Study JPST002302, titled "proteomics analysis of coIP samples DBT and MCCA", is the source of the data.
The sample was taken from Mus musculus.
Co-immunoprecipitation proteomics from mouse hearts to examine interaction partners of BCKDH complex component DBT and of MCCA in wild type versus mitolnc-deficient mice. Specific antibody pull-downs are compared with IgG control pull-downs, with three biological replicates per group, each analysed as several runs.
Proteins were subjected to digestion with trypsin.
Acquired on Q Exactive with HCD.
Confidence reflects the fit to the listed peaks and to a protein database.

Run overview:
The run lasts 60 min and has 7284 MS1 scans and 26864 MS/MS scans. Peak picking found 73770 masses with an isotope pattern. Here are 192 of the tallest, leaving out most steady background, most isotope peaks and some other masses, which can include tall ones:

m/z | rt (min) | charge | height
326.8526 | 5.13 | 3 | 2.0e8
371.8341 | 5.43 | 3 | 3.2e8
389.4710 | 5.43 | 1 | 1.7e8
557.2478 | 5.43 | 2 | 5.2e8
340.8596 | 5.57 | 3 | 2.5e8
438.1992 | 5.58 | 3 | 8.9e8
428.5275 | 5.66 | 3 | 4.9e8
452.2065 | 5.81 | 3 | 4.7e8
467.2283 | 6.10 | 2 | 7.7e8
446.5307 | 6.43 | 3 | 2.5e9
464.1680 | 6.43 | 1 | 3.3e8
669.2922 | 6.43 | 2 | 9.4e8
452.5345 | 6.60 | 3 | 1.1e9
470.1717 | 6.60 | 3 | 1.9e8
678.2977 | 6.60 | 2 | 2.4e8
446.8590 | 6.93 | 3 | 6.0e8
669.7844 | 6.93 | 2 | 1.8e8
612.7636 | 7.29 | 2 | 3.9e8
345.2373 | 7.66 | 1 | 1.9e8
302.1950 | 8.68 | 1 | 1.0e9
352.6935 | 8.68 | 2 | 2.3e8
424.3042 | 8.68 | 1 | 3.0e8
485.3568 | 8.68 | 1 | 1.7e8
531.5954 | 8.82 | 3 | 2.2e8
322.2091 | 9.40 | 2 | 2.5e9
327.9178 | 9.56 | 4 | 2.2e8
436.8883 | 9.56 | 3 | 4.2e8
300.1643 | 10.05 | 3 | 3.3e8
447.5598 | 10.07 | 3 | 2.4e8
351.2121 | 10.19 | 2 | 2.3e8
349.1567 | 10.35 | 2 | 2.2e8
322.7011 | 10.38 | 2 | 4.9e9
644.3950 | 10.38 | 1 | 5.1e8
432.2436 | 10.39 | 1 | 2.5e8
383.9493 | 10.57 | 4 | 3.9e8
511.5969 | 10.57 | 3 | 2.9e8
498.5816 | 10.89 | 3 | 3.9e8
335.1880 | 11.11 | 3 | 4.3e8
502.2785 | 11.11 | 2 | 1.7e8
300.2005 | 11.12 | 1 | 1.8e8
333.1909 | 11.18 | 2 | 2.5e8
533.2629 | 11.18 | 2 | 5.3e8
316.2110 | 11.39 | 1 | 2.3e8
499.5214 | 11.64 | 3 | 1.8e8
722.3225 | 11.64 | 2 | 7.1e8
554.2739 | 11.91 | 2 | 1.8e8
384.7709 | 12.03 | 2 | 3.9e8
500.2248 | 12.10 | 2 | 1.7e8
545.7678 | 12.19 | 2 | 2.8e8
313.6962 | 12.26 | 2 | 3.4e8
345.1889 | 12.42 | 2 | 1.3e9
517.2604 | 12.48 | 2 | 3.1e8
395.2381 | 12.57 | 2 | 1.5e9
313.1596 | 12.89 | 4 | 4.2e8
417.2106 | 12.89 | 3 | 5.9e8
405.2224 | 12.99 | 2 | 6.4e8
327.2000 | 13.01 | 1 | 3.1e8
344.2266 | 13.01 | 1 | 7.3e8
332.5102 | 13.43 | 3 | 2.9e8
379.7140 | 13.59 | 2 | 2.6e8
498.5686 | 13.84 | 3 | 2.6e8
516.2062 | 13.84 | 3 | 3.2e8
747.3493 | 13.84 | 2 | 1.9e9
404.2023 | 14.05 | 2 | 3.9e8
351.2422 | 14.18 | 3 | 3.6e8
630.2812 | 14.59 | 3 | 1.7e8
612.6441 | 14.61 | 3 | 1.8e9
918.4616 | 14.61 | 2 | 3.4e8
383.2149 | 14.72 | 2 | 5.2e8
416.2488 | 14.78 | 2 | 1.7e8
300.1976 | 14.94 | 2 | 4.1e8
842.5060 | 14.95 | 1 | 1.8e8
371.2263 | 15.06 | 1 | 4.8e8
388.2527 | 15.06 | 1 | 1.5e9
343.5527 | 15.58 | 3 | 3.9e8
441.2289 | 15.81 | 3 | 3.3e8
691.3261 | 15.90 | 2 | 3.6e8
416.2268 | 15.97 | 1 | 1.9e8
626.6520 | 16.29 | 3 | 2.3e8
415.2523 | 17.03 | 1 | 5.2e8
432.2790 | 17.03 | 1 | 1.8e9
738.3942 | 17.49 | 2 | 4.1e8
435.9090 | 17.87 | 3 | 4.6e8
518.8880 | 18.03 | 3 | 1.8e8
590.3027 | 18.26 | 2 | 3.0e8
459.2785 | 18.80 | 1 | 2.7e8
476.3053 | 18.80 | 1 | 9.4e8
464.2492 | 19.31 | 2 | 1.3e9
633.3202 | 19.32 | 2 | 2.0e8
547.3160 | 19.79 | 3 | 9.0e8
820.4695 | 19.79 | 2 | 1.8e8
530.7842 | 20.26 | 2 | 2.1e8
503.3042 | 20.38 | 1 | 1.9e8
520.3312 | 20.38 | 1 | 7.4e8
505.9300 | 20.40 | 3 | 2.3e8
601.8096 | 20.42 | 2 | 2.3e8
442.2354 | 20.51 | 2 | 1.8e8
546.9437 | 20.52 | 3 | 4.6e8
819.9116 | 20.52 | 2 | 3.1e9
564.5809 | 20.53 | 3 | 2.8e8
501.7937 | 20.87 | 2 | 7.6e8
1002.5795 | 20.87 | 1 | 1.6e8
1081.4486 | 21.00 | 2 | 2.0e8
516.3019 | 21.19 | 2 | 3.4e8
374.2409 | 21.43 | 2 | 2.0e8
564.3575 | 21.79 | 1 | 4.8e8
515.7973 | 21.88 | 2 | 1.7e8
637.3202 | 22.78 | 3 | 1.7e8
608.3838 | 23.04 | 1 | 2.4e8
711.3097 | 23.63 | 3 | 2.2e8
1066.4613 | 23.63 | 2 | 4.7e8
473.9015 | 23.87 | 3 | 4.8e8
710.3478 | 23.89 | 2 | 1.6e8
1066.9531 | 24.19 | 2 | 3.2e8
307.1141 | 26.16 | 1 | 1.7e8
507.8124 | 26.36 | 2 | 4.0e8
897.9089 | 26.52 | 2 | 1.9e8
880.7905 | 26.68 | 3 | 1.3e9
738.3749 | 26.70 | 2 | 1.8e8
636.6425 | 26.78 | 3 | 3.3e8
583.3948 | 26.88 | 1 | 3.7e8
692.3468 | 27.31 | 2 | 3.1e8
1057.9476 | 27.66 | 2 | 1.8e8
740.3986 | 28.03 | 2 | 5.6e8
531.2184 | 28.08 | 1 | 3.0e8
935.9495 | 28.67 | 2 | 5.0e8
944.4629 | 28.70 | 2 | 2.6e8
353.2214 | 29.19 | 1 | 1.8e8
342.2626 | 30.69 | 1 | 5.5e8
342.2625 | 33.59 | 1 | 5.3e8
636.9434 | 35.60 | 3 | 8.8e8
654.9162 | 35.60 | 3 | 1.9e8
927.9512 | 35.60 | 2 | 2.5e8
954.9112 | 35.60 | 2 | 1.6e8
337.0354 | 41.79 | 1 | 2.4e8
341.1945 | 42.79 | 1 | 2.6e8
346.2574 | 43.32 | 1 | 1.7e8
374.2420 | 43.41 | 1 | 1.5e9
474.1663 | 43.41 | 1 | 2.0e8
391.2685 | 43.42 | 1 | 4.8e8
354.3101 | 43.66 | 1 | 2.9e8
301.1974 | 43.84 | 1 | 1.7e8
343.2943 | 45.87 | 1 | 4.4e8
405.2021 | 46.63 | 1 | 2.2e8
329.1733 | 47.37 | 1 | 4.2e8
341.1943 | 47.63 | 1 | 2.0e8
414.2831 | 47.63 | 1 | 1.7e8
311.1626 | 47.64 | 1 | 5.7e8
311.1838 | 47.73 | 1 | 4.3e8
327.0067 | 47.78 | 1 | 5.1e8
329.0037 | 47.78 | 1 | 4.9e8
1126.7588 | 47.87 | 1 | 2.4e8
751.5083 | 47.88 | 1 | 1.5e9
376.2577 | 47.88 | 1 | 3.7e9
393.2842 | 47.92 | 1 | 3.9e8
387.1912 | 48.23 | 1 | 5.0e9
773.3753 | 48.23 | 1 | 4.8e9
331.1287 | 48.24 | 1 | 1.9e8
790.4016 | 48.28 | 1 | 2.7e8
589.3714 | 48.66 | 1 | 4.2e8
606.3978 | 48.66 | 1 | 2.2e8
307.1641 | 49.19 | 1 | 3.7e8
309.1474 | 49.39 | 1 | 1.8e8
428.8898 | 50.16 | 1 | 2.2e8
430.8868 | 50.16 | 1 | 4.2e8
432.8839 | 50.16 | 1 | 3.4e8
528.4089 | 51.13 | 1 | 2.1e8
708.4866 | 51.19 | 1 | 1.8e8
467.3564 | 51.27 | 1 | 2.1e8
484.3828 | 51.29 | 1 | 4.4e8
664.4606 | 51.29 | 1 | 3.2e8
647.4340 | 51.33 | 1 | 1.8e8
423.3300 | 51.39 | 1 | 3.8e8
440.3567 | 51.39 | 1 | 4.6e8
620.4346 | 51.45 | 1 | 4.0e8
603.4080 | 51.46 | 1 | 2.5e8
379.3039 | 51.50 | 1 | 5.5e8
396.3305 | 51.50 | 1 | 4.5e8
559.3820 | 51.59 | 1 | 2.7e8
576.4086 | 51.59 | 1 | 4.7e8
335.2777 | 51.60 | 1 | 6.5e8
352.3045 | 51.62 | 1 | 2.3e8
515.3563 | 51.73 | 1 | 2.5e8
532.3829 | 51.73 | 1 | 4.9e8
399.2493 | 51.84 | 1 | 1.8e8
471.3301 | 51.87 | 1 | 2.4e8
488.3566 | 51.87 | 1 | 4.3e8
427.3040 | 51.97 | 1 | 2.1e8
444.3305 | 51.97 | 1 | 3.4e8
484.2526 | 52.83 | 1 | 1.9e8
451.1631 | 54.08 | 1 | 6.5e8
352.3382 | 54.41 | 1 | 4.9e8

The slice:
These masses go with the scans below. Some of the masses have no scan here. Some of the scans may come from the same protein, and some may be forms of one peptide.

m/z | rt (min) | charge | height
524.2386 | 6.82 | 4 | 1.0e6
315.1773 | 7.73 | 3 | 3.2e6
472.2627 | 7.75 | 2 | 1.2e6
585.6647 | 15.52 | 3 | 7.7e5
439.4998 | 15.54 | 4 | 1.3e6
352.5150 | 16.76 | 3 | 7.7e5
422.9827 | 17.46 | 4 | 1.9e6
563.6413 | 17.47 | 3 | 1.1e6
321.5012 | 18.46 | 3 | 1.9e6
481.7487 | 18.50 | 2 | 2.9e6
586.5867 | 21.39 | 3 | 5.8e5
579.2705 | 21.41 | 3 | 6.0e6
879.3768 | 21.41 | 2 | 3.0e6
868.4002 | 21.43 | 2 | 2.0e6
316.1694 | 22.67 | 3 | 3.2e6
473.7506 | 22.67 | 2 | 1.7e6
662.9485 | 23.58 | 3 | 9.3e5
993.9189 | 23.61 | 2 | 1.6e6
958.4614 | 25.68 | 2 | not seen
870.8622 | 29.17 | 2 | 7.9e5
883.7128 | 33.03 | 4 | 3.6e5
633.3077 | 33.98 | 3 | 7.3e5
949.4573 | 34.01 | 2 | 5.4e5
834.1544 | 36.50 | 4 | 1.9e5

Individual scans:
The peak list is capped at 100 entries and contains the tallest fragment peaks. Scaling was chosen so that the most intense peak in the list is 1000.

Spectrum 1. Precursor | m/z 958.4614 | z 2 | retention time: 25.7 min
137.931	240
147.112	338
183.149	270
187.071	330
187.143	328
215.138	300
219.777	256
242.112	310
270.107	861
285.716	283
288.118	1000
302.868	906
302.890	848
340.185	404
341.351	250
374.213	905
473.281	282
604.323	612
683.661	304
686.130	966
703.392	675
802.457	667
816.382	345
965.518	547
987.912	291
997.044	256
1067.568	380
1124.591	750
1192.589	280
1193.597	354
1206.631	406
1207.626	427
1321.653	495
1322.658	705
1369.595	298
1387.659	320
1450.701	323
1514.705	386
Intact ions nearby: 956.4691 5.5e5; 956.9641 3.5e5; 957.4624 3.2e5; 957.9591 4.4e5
Shortlist:
1) DATLQDM[Oxidation]GTYVVMVGAAR picked at isotope +2 - fairly confident
Peaks accounted for: {"288.118": "b3", "374.213": "y4", "270.107": "b3-H2O", "1322.658": "y13-CH4SO+i", "703.392": "y7", "802.457": "y8", "604.323": "y6", "965.518": "y9", "1321.653": "y13-CH4SO", "1207.626": "y12-CH4SO+i", "1206.631": "y12-CH4SO", "187.071": "b2", "473.281": "y5"}

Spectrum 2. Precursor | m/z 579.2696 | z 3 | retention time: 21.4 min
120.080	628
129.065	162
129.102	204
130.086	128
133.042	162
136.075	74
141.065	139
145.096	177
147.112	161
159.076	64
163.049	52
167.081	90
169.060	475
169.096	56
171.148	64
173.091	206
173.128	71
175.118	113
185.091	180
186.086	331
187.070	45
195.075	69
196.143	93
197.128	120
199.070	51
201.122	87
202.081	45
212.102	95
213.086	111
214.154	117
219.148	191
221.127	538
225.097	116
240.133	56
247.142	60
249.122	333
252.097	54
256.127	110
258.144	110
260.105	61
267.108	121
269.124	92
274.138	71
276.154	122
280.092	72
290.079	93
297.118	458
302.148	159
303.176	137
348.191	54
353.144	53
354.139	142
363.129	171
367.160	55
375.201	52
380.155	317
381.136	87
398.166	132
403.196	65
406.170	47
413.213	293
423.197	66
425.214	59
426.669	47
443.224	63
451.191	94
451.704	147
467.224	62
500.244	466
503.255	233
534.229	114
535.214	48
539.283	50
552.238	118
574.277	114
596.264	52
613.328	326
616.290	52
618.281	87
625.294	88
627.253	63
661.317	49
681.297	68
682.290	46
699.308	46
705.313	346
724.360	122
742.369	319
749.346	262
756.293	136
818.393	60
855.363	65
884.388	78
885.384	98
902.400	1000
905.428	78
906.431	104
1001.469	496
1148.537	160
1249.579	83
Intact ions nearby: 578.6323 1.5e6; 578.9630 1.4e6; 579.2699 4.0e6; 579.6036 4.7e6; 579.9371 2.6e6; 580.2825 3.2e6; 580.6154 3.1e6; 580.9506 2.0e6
Shortlist:
1) EGQTATFVC[Carbamidomethyl]ELSHEK - confident
Peaks accounted for: {"902.400": "y7", "120.080": "immonium F", "221.127": "internal TF-CO", "1001.469": "y8", "169.060": "b2-H2O", "500.244": "y4", "297.118": "b3-H2O", "249.122": "internal TF", "186.086": "internal GQ", "613.328": "y5", "742.369": "y6", "413.213": "y3", "173.091": "internal TA", "129.102": "y1-H2O", "219.148": "internal FV-CO", "145.096": "internal TA-CO", "133.042": "immonium C(cam)", "147.112": "y1", "1148.537": "y9", "451.704": "y7^2", "354.139": "internal SHE", "398.166": "b4-H2O", "130.086": "y1-NH3", "276.154": "y2", "724.360": "y6-H2O", "267.108": "internal HE", "225.097": "internal SH", "258.144": "y2-H2O", "256.127": "internal TAT-H2O", "290.079": "internal C[Carbamidomethyl]E", "625.294": "y10^2", "201.122": "internal LS", "1249.579": "y10", "884.388": "y7-H2O", "173.128": "internal LS-CO", "274.138": "internal TAT", "159.076": "a2", "467.224": "internal ELSH", "260.105": "internal VC[Carbamidomethyl]", "247.142": "internal FV", "348.191": "internal TFV", "616.290": "y10-H2O^2", "187.070": "b2"}

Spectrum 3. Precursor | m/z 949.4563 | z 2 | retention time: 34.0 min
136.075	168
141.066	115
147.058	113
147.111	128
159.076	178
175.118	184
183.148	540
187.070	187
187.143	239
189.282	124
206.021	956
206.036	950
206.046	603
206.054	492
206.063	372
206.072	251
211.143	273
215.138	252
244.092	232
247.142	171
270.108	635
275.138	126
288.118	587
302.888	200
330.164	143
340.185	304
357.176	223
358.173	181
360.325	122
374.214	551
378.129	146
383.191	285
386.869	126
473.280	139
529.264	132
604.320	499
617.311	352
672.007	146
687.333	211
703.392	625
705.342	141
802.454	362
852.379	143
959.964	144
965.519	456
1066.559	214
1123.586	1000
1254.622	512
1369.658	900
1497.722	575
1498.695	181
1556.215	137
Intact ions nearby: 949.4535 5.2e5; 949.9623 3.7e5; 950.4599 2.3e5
Shortlist:
1) DATLQDMGTYVVMVGAAR - confident
Peaks accounted for: {"1123.586": "y11", "1369.658": "y13", "270.108": "b3-H2O", "703.392": "y7", "288.118": "b3", "1497.722": "y14", "374.214": "y4", "1254.622": "y12", "604.320": "y6", "965.519": "y9", "802.454": "y8", "383.191": "b4-H2O", "215.138": "internal TL", "187.143": "internal TL-CO", "244.092": "internal QD", "357.176": "internal LQD", "1066.559": "y10", "187.070": "b2", "175.118": "y1", "159.076": "a2", "136.075": "immonium Y", "473.280": "y5", "529.264": "b5"}

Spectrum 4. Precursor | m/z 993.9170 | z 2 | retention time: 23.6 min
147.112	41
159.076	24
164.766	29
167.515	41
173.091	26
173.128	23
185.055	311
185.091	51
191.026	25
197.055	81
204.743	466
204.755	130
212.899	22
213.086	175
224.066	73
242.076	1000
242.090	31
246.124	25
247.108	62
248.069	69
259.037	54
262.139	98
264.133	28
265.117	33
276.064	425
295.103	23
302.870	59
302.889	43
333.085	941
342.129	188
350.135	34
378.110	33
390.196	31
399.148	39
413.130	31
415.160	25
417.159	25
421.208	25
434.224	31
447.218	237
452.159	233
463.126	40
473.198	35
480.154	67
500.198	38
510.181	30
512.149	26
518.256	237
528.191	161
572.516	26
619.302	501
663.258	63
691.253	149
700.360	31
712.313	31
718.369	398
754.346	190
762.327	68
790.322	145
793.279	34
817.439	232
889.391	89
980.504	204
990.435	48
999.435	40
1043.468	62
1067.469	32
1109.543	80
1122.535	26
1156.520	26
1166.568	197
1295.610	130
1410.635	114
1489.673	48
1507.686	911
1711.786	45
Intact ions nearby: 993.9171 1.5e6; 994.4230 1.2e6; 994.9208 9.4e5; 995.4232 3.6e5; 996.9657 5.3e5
Shortlist:
1) DC[Carbamidomethyl]GFPDEGEYVVTAGQDK - confident
Peaks accounted for: {"333.085": "b3", "1507.686": "y14", "619.302": "y6", "276.064": "b2", "718.369": "y7", "518.256": "y5", "447.218": "y4", "452.159": "a4", "817.439": "y8", "980.504": "y9", "1166.568": "y11", "754.346": "y14^2", "342.129": "internal PDE", "213.086": "internal PD", "528.191": "internal PDEGE", "691.253": "internal PDEGEY", "1295.610": "y12", "1410.635": "y13", "262.139": "y2", "1109.543": "y10", "248.069": "a2", "480.154": "b4", "185.091": "internal PD-CO", "1489.673": "y14-H2O", "1711.786": "y16", "147.112": "y1", "399.148": "internal PDEG", "350.135": "internal GEY", "390.196": "y3", "700.360": "y7-H2O", "173.091": "internal TA"}

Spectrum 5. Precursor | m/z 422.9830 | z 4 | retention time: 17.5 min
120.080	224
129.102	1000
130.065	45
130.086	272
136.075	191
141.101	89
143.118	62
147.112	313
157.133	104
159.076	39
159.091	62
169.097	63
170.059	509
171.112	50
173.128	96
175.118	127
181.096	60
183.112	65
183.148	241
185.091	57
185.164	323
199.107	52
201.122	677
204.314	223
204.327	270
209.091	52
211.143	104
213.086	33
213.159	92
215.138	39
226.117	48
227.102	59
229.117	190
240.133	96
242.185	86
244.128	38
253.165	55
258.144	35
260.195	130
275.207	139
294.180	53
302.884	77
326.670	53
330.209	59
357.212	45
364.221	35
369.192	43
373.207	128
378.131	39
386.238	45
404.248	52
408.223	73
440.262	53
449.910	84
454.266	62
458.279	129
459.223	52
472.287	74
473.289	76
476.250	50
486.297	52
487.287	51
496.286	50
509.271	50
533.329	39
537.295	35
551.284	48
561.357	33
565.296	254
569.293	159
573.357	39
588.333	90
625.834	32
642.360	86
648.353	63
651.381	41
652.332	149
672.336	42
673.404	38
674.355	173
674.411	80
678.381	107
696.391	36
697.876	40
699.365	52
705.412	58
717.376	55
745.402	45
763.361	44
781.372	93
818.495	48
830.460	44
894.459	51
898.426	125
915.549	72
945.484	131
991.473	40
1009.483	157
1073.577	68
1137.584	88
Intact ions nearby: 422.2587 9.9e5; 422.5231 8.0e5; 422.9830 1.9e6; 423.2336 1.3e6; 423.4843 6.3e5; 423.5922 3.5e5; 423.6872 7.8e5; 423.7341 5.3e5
Shortlist:
1) IVEPLKDIETM[Oxidation]EKK - confident
Peaks accounted for: {"129.102": "y1-H2O", "185.164": "a2", "147.112": "y1", "130.086": "y1-NH3", "674.355": "y11^2", "569.293": "y9^2", "1009.483": "y8", "652.332": "y5", "275.207": "y2", "945.484": "y8-CH4SO", "781.372": "y6", "213.159": "b2", "588.333": "y5-CH4SO", "1137.584": "y9", "642.360": "y11-CH4SO^2", "449.910": "y11^3", "1073.577": "y9-CH4SO", "454.266": "internal PLKD", "717.376": "y6-CH4SO", "326.670": "y5^2", "404.248": "y3", "894.459": "y7", "487.287": "y4-CH4SO", "551.284": "y4", "386.238": "y3-H2O", "357.212": "internal LKD", "763.361": "y6-H2O", "830.460": "y7-CH4SO", "991.473": "y8-H2O", "378.131": "internal ETM[Oxidation]", "696.391": "internal PLKDIE", "537.295": "y9-CH4SO^2", "625.834": "y10^2"}

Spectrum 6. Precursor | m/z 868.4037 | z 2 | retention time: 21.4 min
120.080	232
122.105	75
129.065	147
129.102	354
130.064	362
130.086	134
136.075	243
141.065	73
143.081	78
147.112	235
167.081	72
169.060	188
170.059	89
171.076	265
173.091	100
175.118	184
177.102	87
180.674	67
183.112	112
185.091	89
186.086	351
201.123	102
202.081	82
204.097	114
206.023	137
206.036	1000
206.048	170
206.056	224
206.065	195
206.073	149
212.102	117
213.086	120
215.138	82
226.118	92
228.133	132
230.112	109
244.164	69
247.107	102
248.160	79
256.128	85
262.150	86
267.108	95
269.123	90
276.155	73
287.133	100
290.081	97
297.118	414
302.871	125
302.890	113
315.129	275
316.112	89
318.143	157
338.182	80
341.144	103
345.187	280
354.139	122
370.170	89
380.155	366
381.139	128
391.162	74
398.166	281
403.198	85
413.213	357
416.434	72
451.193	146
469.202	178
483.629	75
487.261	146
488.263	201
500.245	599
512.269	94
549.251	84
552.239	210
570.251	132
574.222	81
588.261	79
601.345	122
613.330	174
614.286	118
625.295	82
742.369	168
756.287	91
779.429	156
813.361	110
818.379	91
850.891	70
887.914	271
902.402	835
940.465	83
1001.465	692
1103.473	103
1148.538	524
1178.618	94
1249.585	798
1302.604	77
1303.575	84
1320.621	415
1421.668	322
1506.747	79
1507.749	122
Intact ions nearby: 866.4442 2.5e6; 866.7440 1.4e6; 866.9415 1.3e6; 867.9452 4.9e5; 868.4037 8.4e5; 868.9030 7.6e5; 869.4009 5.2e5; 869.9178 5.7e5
The same neutral mass as scan 2, in a different charge state and at about the same time. Recurring here: that scan's y4, y5, y6, y7, y8, y9, y10 and y10^2.
Shortlist:
1) EGQTATFVC[Carbamidomethyl]ELSHEK - fairly confident
Peaks accounted for: {"902.402": "y7", "1249.585": "y10", "1001.465": "y8", "500.245": "y4", "1148.538": "y9", "1320.621": "y11", "297.118": "b3-H2O", "413.213": "y3", "129.102": "y1-H2O", "186.086": "internal GQ", "1421.668": "y12", "398.166": "b4-H2O", "315.129": "b3", "147.112": "y1", "120.080": "immonium F", "169.060": "b2-H2O", "469.202": "b5-H2O", "613.330": "y5", "742.369": "y6", "130.086": "y1-NH3", "570.251": "b6-H2O", "354.139": "internal SHE", "212.102": "internal QT-H2O", "183.112": "internal LS-H2O", "230.112": "internal QT", "201.123": "internal LS", "173.091": "internal TA", "287.133": "a3", "290.081": "internal C[Carbamidomethyl]E", "267.108": "internal HE", "625.295": "y10^2", "338.182": "internal LSH", "588.261": "b6", "1302.604": "y11-H2O", "276.155": "y2"}

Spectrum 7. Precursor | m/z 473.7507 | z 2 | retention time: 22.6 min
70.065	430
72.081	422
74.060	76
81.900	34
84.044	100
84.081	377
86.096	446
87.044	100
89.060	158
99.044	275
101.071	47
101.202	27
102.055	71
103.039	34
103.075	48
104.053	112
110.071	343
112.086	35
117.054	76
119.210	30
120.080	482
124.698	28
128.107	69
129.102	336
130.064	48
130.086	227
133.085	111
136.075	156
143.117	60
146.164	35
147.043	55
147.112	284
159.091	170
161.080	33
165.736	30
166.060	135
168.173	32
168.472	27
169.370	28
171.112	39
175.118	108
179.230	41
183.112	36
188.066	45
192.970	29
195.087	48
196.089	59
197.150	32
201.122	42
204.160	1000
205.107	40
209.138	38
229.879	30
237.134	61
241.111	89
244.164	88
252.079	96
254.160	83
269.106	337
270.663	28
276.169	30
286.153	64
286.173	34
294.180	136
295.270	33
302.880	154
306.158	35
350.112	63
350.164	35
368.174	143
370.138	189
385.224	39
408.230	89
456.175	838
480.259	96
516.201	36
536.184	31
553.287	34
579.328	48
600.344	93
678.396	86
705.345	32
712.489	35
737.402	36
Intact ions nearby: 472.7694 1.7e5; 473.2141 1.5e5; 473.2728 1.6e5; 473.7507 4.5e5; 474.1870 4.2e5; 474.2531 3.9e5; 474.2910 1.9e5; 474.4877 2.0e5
Shortlist:
1) MHVVWFK - confident
Peaks accounted for: {"120.080": "immonium F", "72.081": "immonium V", "84.081": "immonium K-NH3", "110.071": "immonium H", "269.106": "b2", "129.102": "y1-H2O", "147.112": "y1", "130.086": "y1-NH3", "159.091": "immonium W", "368.174": "b3", "294.180": "y2", "104.053": "immonium M", "480.259": "y3", "241.111": "a2", "408.230": "y6^2", "678.396": "y5", "579.328": "y4", "385.224": "internal VVW", "350.164": "b3-H2O", "276.169": "y2-H2O"}

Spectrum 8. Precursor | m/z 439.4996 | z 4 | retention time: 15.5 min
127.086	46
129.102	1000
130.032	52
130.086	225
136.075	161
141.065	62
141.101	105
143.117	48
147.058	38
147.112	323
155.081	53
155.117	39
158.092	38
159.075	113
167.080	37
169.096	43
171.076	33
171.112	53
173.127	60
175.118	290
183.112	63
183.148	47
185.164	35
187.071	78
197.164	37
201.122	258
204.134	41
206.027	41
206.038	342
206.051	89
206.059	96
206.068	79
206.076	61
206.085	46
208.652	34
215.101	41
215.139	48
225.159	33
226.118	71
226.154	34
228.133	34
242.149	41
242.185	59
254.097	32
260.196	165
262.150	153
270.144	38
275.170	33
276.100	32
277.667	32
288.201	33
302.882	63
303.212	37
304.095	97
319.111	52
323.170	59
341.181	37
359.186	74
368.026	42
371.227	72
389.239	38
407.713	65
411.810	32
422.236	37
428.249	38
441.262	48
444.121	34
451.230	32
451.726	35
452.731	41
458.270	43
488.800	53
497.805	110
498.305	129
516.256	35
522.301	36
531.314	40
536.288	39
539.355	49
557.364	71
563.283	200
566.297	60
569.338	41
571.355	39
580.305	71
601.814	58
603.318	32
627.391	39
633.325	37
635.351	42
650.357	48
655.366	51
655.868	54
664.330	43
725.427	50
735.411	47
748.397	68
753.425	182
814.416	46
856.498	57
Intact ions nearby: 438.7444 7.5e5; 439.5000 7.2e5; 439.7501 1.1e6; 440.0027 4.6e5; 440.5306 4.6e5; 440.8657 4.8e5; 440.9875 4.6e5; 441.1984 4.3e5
Shortlist:
1) LKGELLRPSPTC[Propionamide]EIK - fairly confident
Peaks accounted for: {"129.102": "y1-H2O", "147.112": "y1", "130.086": "y1-NH3", "563.283": "y4", "260.196": "y2", "498.305": "b9^2+i", "497.805": "b9^2", "141.101": "b3-H2O^2", "371.227": "y3-H2O", "748.397": "b13^2", "242.185": "b2", "655.868": "y11-H2O^2+i", "488.800": "b9-H2O^2", "655.366": "y11-H2O^2", "664.330": "y5", "428.249": "b4", "389.239": "y3", "225.159": "b2-NH3"}

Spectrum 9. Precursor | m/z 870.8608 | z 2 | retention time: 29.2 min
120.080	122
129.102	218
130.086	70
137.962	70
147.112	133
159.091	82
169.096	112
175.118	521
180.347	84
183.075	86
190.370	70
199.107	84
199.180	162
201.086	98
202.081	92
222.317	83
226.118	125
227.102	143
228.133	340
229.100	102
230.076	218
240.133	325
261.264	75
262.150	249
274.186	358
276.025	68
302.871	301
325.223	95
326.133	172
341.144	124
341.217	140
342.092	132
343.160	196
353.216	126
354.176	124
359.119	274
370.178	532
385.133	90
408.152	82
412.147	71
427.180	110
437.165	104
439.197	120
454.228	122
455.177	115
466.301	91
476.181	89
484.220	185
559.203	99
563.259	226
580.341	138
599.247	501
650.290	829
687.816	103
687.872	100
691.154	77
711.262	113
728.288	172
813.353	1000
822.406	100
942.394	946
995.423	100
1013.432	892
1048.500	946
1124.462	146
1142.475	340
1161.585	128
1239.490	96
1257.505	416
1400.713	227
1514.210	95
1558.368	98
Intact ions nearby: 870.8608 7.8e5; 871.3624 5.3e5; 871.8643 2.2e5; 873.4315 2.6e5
Shortlist:
1) C[Pyro-carbamidomethyl]LLNDEAEYSC[Carbamidomethyl]EVR - leaning
Peaks accounted for: {"813.353": "y6", "942.394": "y7", "1013.432": "y8", "650.290": "y5", "370.178": "b3", "175.118": "y1", "599.247": "b5", "1257.505": "y10", "274.186": "y2", "1142.475": "y9", "228.133": "internal LN", "359.119": "internal NDE", "563.259": "y4", "230.076": "internal ND", "343.160": "internal LND", "484.220": "b4", "728.288": "b6", "1124.462": "y9-H2O", "341.217": "internal LLN", "711.262": "b6-NH3", "229.100": "a2", "995.423": "y8-H2O", "201.086": "internal EA", "1239.490": "y10-H2O", "202.081": "internal ND-CO", "476.181": "internal SC[Carbamidomethyl]EV", "183.075": "internal EA-H2O"}

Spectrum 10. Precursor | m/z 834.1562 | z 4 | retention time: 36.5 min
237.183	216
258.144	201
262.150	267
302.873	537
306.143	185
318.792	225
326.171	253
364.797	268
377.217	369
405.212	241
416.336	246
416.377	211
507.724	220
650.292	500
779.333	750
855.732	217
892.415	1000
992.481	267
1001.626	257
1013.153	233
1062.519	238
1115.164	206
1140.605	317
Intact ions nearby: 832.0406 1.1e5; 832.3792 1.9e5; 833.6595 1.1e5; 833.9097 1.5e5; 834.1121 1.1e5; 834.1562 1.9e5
Shortlist:
1) EPPVEFTKPLEDQTVEEEATAVLEC[Carbamidomethyl]EVSR picked at isotope +2 - tentative
Peaks accounted for: {"892.415": "y7", "779.333": "y6", "650.292": "y5", "377.217": "internal FTK", "262.150": "y2", "326.171": "internal PVE", "405.212": "b4-H2O", "1062.519": "y9", "306.143": "b3-H2O"}

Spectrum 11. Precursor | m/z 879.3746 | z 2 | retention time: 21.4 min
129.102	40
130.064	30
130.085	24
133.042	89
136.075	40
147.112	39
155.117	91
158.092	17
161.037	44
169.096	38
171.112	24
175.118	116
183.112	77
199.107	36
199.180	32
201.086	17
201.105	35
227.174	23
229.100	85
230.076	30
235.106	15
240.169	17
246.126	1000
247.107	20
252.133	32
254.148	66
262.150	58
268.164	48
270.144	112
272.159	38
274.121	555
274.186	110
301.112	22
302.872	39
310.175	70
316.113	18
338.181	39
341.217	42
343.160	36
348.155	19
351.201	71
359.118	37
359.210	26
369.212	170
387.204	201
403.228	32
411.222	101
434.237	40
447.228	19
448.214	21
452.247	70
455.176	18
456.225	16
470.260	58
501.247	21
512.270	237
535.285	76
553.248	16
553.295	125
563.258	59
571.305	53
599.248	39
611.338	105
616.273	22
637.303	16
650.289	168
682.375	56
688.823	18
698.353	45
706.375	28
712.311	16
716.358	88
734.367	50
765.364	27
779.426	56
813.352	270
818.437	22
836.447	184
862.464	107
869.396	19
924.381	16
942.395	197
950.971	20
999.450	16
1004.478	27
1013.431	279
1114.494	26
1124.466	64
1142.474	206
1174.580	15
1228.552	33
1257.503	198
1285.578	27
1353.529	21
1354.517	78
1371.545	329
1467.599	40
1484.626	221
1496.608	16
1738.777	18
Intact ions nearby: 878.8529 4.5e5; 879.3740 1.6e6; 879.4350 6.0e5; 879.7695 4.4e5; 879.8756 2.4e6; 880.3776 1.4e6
Shortlist:
1) C[Carbamidomethyl]LLNDEAEYSC[Carbamidomethyl]EVR - confident
Peaks accounted for: {"246.126": "a2", "274.121": "b2", "1371.545": "y11", "1013.431": "y8", "813.352": "y6", "1484.626": "y12", "1142.474": "y9", "387.204": "b3", "1257.503": "y10", "942.395": "y7", "650.289": "y5", "175.118": "y1", "274.186": "y2", "133.042": "a1", "1354.517": "y11-NH3", "1124.466": "y9-H2O", "563.258": "y4", "341.217": "internal LLN", "1467.599": "y12-NH3", "136.075": "immonium Y", "599.248": "b5-NH3", "359.118": "internal NDE", "343.160": "internal LND", "199.180": "internal LL-CO", "403.228": "y3", "230.076": "internal ND", "359.210": "a3", "227.174": "internal LL", "616.273": "b5", "501.247": "b4", "1353.529": "y11-H2O", "316.113": "internal DEA", "158.092": "y1-NH3", "201.086": "internal EA", "924.381": "y7-H2O"}

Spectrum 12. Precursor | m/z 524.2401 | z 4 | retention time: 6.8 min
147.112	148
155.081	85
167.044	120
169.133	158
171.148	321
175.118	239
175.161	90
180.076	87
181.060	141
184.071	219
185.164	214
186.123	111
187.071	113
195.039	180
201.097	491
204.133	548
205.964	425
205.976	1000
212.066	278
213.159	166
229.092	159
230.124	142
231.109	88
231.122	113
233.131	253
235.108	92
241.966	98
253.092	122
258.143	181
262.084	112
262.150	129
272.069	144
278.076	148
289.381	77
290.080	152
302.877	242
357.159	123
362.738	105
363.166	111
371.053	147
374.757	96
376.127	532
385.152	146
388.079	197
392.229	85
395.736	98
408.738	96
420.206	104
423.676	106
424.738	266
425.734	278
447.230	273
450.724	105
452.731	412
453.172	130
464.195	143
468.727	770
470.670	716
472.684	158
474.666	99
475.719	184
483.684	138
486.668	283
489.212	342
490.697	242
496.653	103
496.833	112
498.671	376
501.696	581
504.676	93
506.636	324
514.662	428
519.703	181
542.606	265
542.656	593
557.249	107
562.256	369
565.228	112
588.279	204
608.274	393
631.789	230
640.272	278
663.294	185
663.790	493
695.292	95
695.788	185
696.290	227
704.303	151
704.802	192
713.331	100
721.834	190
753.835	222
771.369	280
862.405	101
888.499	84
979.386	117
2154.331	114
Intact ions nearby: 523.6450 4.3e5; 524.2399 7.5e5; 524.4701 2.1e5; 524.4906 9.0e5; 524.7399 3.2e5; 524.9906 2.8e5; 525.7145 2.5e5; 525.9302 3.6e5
Shortlist:
1) NNM[Oxidation]IVVQGDKHQMM[Dioxidation]SEGK - leaning
2) NNM[Oxidation]IVVQGDKHQM[Dioxidation]MSEGK - doubtful
Peaks accounted for, taking the likeliest candidate: {"204.133": "y2", "376.127": "b3", "201.097": "a2", "489.212": "b4", "212.066": "b2-NH3", "640.272": "y11^2", "696.290": "y12-NH3^2+i", "753.835": "y13^2", "588.279": "b5", "704.802": "y12^2+i", "695.788": "y12-NH3^2", "229.092": "b2", "704.303": "y12^2", "147.112": "y1", "979.386": "y8", "565.228": "y5-H2O", "186.123": "y2-H2O", "420.206": "y4", "695.292": "y12-H2O^2"}

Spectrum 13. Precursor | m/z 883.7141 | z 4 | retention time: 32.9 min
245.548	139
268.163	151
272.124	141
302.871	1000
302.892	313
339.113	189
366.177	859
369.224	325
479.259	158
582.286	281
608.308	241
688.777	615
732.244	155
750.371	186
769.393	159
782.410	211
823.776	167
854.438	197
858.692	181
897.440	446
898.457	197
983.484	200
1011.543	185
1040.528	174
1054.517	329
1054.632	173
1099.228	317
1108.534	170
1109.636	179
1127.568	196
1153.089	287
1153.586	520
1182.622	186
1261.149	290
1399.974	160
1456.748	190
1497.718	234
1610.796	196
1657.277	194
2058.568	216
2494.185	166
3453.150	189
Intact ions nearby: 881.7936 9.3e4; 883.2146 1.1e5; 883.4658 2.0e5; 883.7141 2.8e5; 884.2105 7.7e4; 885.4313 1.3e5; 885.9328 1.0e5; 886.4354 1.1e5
Shortlist:
1) VHELAAEFISKPQNLEILEGEKAEFVC[Carbamidomethyl]TISK picked at isotope +2 - fairly confident
Peaks accounted for: {"366.177": "b3", "1153.586": "y20^2+i", "897.440": "b8", "1054.517": "y9", "1153.089": "y20^2", "582.286": "internal PQNLE", "608.308": "y5", "1497.718": "y13", "983.484": "y8", "854.438": "y7", "1610.796": "y14", "1182.622": "y10", "750.371": "b7", "1040.528": "y18^2", "479.259": "b4", "272.124": "internal AAE"}

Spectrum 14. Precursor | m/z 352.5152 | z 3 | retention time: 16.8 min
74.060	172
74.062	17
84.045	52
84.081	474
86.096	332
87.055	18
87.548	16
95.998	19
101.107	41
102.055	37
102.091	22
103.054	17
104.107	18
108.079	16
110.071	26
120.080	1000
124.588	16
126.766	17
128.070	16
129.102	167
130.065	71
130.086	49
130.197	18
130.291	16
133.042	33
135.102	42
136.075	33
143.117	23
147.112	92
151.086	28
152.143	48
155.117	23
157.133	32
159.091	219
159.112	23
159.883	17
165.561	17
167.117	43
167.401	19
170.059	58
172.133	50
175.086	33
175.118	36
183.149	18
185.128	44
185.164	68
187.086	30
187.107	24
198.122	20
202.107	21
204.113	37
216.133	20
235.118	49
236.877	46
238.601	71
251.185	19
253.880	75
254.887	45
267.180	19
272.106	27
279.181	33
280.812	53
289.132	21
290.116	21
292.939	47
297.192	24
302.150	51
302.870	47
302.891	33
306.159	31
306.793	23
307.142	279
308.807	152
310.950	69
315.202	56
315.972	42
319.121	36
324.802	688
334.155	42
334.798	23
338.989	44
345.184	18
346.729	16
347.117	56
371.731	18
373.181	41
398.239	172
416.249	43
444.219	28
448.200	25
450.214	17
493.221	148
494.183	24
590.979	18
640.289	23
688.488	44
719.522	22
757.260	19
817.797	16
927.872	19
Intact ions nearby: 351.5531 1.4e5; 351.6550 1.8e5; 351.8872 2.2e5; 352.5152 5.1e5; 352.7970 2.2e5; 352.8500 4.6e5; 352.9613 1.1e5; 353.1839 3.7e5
Shortlist:
1) KSVTFWC[Carbamidomethyl]K - confident
Peaks accounted for: {"120.080": "immonium F", "84.081": "immonium K-NH3", "307.142": "y2", "159.091": "immonium W", "398.239": "b4-H2O", "74.060": "y1^2", "129.102": "y1-H2O", "493.221": "y3", "147.112": "y1", "238.601": "y3-NH3^2", "315.202": "b3", "130.086": "y1-NH3", "416.249": "b4", "101.107": "a1", "133.042": "immonium C(cam)", "297.192": "b3-H2O", "494.183": "internal FWC[Carbamidomethyl]", "640.289": "y4", "289.132": "y2-H2O", "290.116": "y2-NH3", "198.122": "b2-H2O", "216.133": "b2"}

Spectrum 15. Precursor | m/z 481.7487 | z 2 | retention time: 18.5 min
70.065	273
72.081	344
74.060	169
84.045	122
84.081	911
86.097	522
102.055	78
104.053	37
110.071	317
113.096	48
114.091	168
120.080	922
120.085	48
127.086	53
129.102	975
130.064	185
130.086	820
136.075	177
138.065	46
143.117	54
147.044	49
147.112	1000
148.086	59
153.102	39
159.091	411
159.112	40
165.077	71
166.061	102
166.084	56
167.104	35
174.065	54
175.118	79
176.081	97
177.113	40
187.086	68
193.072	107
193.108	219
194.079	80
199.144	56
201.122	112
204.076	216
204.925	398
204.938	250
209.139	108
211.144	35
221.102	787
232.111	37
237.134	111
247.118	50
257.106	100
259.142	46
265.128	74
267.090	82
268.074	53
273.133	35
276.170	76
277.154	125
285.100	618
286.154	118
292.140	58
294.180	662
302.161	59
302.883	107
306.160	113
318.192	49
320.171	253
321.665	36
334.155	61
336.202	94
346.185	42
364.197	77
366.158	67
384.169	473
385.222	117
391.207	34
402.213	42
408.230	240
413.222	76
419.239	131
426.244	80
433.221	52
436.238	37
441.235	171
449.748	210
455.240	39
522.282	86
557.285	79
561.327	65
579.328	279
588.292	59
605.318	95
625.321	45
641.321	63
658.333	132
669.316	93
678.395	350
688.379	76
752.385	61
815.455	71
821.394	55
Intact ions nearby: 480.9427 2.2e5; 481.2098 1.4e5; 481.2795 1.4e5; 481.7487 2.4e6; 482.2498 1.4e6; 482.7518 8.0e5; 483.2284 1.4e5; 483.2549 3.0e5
Compared with scan 7, this peptide measures about 16.00 Da heavier. Shared peaks include that scan's y1, y2, y4, y5 and y6^2. Shifted by that mass: scan 7's b2 to 285.100, b3 to 384.169.
Shortlist:
1) M[Oxidation]HVVWFK - confident
Peaks accounted for: {"147.112": "y1", "129.102": "y1-H2O", "120.080": "immonium F", "84.081": "immonium K-NH3", "130.086": "y1-NH3", "221.102": "b2-CH4SO", "294.180": "y2", "285.100": "b2", "384.169": "b3", "159.091": "immonium W", "678.395": "y5", "72.081": "immonium V", "110.071": "immonium H", "579.328": "y4", "320.171": "b3-CH4SO", "408.230": "y6^2", "449.748": "p-CH4SO^2", "419.239": "b4-CH4SO", "277.154": "y2-NH3", "286.154": "internal VW", "385.222": "internal VVW", "306.160": "internal WF-CO", "237.134": "internal HV", "209.139": "internal HV-CO", "257.106": "a2", "605.318": "b5-CH4SO", "336.202": "internal HVV", "669.316": "b5", "522.282": "internal HVVW", "267.090": "b2-H2O", "276.170": "y2-H2O", "815.455": "y6", "366.158": "b3-H2O", "641.321": "a5", "752.385": "b6-CH4SO", "334.155": "internal WF", "199.144": "internal VV", "433.221": "internal VWF", "104.053": "immonium M"}

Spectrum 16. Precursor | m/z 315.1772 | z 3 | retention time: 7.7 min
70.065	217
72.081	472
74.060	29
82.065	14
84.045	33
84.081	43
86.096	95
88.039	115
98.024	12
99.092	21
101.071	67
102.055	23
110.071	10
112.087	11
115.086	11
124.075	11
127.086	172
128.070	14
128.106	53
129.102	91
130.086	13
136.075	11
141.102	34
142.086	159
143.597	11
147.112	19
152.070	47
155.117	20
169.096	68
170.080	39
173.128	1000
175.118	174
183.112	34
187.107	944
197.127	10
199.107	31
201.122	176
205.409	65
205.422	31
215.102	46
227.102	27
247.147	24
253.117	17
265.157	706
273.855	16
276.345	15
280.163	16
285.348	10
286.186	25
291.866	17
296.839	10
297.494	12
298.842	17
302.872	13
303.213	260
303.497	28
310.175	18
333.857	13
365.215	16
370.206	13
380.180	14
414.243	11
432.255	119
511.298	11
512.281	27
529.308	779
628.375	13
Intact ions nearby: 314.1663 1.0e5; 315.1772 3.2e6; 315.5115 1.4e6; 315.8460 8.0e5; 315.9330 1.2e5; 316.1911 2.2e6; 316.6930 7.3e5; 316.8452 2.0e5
Shortlist:
1) DVTVPEKR - confident
Peaks accounted for: {"173.128": "internal VT-CO", "187.107": "a2", "529.308": "y4", "265.157": "y4^2", "72.081": "immonium V", "303.213": "y2", "70.065": "immonium P", "201.122": "internal VT", "175.118": "y1", "432.255": "y3", "88.039": "a1", "215.102": "b2", "84.081": "immonium K-NH3", "183.112": "internal VT-H2O", "84.045": "immonium E-H2O", "199.107": "internal PE-CO", "74.060": "immonium T", "227.102": "internal PE", "286.186": "y2-NH3", "102.055": "immonium E", "365.215": "y6^2", "628.375": "y5", "511.298": "y4-H2O", "414.243": "y3-H2O", "143.597": "y2-NH3^2", "112.087": "immonium R-NH3", "197.127": "internal VP"}

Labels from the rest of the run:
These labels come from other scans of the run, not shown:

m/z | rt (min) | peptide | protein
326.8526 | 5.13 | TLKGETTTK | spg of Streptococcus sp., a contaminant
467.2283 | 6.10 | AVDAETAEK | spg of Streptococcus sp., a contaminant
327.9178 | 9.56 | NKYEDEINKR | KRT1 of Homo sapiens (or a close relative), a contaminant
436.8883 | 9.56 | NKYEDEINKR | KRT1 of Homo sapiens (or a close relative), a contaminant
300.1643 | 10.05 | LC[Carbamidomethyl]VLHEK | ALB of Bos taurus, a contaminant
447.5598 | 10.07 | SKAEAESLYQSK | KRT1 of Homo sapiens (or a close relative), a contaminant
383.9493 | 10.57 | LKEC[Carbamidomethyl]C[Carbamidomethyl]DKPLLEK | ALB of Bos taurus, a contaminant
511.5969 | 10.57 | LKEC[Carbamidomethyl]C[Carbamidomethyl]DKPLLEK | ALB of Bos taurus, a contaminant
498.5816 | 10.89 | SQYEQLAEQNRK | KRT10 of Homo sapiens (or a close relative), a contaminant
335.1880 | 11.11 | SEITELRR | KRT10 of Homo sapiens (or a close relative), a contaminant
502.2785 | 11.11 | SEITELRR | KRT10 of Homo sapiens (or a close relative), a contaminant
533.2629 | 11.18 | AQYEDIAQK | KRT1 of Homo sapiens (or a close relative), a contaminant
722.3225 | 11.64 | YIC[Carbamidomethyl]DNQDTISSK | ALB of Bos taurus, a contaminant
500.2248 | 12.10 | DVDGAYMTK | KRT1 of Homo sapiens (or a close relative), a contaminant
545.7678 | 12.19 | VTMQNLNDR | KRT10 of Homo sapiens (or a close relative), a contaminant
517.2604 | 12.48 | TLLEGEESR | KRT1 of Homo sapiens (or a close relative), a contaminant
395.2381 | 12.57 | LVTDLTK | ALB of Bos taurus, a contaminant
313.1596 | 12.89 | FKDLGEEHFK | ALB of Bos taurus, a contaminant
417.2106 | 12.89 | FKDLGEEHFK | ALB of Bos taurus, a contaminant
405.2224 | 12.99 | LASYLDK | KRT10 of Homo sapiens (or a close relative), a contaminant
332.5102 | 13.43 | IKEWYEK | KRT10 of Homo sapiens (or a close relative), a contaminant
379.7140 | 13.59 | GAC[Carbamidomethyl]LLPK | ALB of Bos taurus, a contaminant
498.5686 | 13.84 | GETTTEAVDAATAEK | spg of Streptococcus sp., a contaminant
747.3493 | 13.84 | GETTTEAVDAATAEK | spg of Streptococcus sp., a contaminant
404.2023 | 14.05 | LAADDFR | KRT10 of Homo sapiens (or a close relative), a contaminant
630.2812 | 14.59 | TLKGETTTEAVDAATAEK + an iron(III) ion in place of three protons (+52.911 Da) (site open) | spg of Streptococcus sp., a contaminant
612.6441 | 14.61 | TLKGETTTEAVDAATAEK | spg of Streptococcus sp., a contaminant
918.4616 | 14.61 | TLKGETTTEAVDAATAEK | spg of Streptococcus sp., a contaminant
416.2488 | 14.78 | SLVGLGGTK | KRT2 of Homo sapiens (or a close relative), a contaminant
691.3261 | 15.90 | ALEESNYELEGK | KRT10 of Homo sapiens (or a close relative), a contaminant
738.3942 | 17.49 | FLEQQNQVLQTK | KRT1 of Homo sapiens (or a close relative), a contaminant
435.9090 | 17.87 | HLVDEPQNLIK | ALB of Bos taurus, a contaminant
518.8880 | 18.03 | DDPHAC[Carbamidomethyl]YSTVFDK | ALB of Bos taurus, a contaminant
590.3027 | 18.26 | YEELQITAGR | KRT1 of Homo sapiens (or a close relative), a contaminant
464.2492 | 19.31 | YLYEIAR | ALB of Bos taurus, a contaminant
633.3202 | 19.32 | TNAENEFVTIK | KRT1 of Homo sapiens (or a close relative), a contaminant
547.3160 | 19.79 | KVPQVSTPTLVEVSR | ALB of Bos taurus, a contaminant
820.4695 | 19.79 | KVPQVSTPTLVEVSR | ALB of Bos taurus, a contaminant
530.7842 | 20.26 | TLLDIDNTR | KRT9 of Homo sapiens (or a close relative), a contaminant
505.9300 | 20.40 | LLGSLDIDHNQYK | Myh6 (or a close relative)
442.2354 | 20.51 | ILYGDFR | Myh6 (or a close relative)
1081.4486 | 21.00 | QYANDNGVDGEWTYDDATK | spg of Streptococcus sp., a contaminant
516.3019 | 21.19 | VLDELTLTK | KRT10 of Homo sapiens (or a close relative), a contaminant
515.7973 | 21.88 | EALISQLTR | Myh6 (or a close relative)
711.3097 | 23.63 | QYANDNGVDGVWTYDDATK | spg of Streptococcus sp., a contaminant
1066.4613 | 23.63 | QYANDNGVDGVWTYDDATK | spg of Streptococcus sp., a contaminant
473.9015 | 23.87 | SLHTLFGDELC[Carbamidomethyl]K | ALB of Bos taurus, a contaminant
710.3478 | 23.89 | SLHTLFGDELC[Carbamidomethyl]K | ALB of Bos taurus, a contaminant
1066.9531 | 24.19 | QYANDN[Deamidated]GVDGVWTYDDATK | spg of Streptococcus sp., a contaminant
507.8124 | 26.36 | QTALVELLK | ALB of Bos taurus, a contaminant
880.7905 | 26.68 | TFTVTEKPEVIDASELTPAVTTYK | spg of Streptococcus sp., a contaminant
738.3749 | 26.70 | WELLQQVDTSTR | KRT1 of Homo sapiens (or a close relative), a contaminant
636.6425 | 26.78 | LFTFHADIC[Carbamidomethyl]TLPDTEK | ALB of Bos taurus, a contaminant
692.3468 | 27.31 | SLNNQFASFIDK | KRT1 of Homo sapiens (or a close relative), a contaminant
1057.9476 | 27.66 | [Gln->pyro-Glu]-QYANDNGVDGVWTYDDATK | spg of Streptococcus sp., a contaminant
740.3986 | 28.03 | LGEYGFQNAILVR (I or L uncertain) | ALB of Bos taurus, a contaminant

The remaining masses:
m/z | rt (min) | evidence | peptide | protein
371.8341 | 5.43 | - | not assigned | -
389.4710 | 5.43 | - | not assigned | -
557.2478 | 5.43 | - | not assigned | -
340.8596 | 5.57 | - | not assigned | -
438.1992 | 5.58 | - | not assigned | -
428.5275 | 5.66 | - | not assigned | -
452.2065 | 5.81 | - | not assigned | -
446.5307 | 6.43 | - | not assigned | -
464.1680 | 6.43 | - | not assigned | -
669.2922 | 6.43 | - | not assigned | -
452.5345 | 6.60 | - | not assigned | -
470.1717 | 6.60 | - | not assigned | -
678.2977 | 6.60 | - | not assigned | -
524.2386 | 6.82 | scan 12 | NNM[Oxidation]IVVQGDKHQMM[Dioxidation]SEGK (site uncertain) | Ttn
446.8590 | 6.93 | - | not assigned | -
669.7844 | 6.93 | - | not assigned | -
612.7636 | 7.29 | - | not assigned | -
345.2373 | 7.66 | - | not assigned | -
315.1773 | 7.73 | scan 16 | DVTVPEKR | Ttn
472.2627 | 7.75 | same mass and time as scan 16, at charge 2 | DVTVPEKR | Ttn
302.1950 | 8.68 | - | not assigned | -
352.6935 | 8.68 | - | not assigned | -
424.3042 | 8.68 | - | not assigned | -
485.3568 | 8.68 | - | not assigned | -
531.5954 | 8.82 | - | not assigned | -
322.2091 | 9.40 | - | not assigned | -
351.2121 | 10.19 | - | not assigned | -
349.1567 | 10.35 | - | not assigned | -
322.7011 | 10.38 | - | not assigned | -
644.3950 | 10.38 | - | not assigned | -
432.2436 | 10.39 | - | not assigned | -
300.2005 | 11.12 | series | likely a PEG-type polymer or detergent, in a series 44.026 Da apart in neutral mass | -
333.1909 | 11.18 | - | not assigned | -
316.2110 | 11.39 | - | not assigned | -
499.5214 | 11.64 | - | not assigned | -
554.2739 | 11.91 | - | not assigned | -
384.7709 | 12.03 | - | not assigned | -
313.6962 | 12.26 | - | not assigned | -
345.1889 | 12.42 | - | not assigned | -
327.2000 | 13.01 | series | likely a PEG-type polymer or detergent, in a series 44.026 Da apart in neutral mass | -
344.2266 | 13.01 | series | likely a PEG-type polymer or detergent, in a series 44.026 Da apart in neutral mass | -
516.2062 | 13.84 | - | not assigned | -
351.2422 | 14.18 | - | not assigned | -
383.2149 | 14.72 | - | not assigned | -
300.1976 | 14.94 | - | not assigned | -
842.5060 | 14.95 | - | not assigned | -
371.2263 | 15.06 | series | likely a PEG-type polymer or detergent, in a series 44.026 Da apart in neutral mass | -
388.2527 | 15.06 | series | likely a PEG-type polymer or detergent, in a series 44.026 Da apart in neutral mass | -
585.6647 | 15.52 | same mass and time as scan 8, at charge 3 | LKGELLRPSPTC[Propionamide]EIK | Ttn
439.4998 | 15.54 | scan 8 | LKGELLRPSPTC[Propionamide]EIK | Ttn
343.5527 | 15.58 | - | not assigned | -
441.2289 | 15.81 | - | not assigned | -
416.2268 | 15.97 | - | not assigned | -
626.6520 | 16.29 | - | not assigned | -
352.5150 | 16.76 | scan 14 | KSVTFWC[Carbamidomethyl]K | Ttn
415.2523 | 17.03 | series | likely a PEG-type polymer or detergent, in a series 44.026 Da apart in neutral mass | -
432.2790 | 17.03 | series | likely a PEG-type polymer or detergent, in a series 44.026 Da apart in neutral mass | -
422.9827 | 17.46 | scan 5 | IVEPLKDIETM[Oxidation]EKK | Ttn
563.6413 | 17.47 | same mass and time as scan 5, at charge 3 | IVEPLKDIETM[Oxidation]EKK | Ttn
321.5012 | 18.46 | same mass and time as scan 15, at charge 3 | M[Oxidation]HVVWFK | Ttn
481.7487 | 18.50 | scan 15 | M[Oxidation]HVVWFK | Ttn
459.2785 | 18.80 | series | likely a PEG-type polymer or detergent, in a series 44.026 Da apart in neutral mass | -
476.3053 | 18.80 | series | likely a PEG-type polymer or detergent, in a series 44.026 Da apart in neutral mass | -
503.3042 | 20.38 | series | likely a PEG-type polymer or detergent, in a series 44.026 Da apart in neutral mass | -
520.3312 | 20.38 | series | likely a PEG-type polymer or detergent, in a series 44.026 Da apart in neutral mass | -
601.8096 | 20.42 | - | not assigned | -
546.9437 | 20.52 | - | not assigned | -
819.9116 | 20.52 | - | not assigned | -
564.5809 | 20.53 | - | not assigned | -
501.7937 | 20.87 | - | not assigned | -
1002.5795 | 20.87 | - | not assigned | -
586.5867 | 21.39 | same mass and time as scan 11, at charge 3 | C[Carbamidomethyl]LLNDEAEYSC[Carbamidomethyl]EVR | Ttn
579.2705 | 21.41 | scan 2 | EGQTATFVC[Carbamidomethyl]ELSHEK | Ttn
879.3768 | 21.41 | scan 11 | C[Carbamidomethyl]LLNDEAEYSC[Carbamidomethyl]EVR | Ttn
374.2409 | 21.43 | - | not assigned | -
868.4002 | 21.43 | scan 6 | EGQTATFVC[Carbamidomethyl]ELSHEK | Ttn
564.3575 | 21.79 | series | likely a PEG-type polymer or detergent, in a series 44.026 Da apart in neutral mass | -
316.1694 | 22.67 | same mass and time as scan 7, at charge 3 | MHVVWFK | Ttn
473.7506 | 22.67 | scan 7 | MHVVWFK | Ttn
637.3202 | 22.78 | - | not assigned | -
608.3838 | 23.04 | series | likely a PEG-type polymer or detergent, in a series 44.026 Da apart in neutral mass | -
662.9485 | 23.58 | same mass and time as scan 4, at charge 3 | DC[Carbamidomethyl]GFPDEGEYVVTAGQDK | Ttn
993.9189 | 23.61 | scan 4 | DC[Carbamidomethyl]GFPDEGEYVVTAGQDK | Ttn
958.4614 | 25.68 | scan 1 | DATLQDM[Oxidation]GTYVVMVGAAR picked at isotope +2 | Ttn
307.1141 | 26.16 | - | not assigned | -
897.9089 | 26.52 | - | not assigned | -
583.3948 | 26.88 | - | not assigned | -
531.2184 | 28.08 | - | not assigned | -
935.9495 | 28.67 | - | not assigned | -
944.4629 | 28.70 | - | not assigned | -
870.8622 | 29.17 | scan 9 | C[Pyro-carbamidomethyl]LLNDEAEYSC[Carbamidomethyl]EVR (uncertain) | Ttn, if the peptide is right
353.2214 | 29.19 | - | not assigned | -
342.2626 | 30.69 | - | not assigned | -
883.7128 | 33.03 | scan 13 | VHELAAEFISKPQNLEILEGEKAEFVC[Carbamidomethyl]TISK picked at isotope +2 | Ttn
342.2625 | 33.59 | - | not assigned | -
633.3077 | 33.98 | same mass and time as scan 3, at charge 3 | DATLQDMGTYVVMVGAAR | Ttn
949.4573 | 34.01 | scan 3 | DATLQDMGTYVVMVGAAR | Ttn
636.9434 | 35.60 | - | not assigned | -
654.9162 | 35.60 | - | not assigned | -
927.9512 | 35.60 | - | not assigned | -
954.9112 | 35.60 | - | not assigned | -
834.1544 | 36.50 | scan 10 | EPPVEFTKPLEDQTVEEEATAVLEC[Carbamidomethyl]EVSR picked at isotope +2 (uncertain) | Ttn, if the peptide is right
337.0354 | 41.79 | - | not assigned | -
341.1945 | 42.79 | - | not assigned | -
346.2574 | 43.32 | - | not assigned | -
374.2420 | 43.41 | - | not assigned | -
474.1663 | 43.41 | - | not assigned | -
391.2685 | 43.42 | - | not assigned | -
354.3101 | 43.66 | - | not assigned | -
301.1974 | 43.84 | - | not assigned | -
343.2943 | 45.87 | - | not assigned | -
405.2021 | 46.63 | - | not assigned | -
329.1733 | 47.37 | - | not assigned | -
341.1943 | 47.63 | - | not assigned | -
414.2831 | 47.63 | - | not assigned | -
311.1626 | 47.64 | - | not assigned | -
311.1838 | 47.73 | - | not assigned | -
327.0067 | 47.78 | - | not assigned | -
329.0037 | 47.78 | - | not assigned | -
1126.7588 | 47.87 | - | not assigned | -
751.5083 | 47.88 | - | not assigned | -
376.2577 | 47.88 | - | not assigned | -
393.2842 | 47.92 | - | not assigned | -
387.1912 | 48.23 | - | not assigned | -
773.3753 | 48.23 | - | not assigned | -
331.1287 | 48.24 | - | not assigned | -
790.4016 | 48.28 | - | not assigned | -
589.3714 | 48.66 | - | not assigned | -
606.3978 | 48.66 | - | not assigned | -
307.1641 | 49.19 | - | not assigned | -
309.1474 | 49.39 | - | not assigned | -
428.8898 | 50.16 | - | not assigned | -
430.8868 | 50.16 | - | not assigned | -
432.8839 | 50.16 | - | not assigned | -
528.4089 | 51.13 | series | likely a PEG-type polymer or detergent, in a series 44.026 Da apart in neutral mass | -
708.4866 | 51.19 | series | likely a PEG-type polymer or detergent, in a series 44.026 Da apart in neutral mass | -
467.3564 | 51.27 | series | likely a PEG-type polymer or detergent, in a series 44.026 Da apart in neutral mass | -
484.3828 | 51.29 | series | likely a PEG-type polymer or detergent, in a series 44.026 Da apart in neutral mass | -
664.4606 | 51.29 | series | likely a PEG-type polymer or detergent, in a series 44.026 Da apart in neutral mass | -
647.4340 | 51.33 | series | likely a PEG-type polymer or detergent, in a series 44.026 Da apart in neutral mass | -
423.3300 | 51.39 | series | likely a PEG-type polymer or detergent, in a series 44.026 Da apart in neutral mass | -
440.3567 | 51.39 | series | likely a PEG-type polymer or detergent, in a series 44.026 Da apart in neutral mass | -
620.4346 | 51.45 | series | likely a PEG-type polymer or detergent, in a series 44.026 Da apart in neutral mass | -
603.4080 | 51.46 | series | likely a PEG-type polymer or detergent, in a series 44.026 Da apart in neutral mass | -
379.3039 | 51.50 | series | likely a PEG-type polymer or detergent, in a series 44.026 Da apart in neutral mass | -
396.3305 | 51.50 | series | likely a PEG-type polymer or detergent, in a series 44.026 Da apart in neutral mass | -
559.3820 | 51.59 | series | likely a PEG-type polymer or detergent, in a series 44.026 Da apart in neutral mass | -
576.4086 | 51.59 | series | likely a PEG-type polymer or detergent, in a series 44.026 Da apart in neutral mass | -
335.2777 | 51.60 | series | likely a PEG-type polymer or detergent, in a series 44.026 Da apart in neutral mass | -
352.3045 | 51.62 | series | likely a PEG-type polymer or detergent, in a series 44.026 Da apart in neutral mass | -
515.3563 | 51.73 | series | likely a PEG-type polymer or detergent, in a series 44.026 Da apart in neutral mass | -
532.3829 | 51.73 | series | likely a PEG-type polymer or detergent, in a series 44.026 Da apart in neutral mass | -
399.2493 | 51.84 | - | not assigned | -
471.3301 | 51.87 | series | likely a PEG-type polymer or detergent, in a series 44.026 Da apart in neutral mass | -
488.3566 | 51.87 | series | likely a PEG-type polymer or detergent, in a series 44.026 Da apart in neutral mass | -
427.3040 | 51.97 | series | likely a PEG-type polymer or detergent, in a series 44.026 Da apart in neutral mass | -
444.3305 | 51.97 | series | likely a PEG-type polymer or detergent, in a series 44.026 Da apart in neutral mass | -
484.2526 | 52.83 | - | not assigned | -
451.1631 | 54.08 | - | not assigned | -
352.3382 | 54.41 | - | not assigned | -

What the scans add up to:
- Scans 1, 2, 3, 4, 5, 6, 7, 8, 11, 12, 13, 14, 15 and 16: 11 peptides of Titin (Ttn, A2ASS6). These scans cover residues 13220-13234, 13283-13290, 13376-13397, 14224-14237, 14336-14366, 14401-14418, 14525-14545, 14583-14600 and 14736-14753 of its 35213 residues. Scans 9 and 10 may belong here too.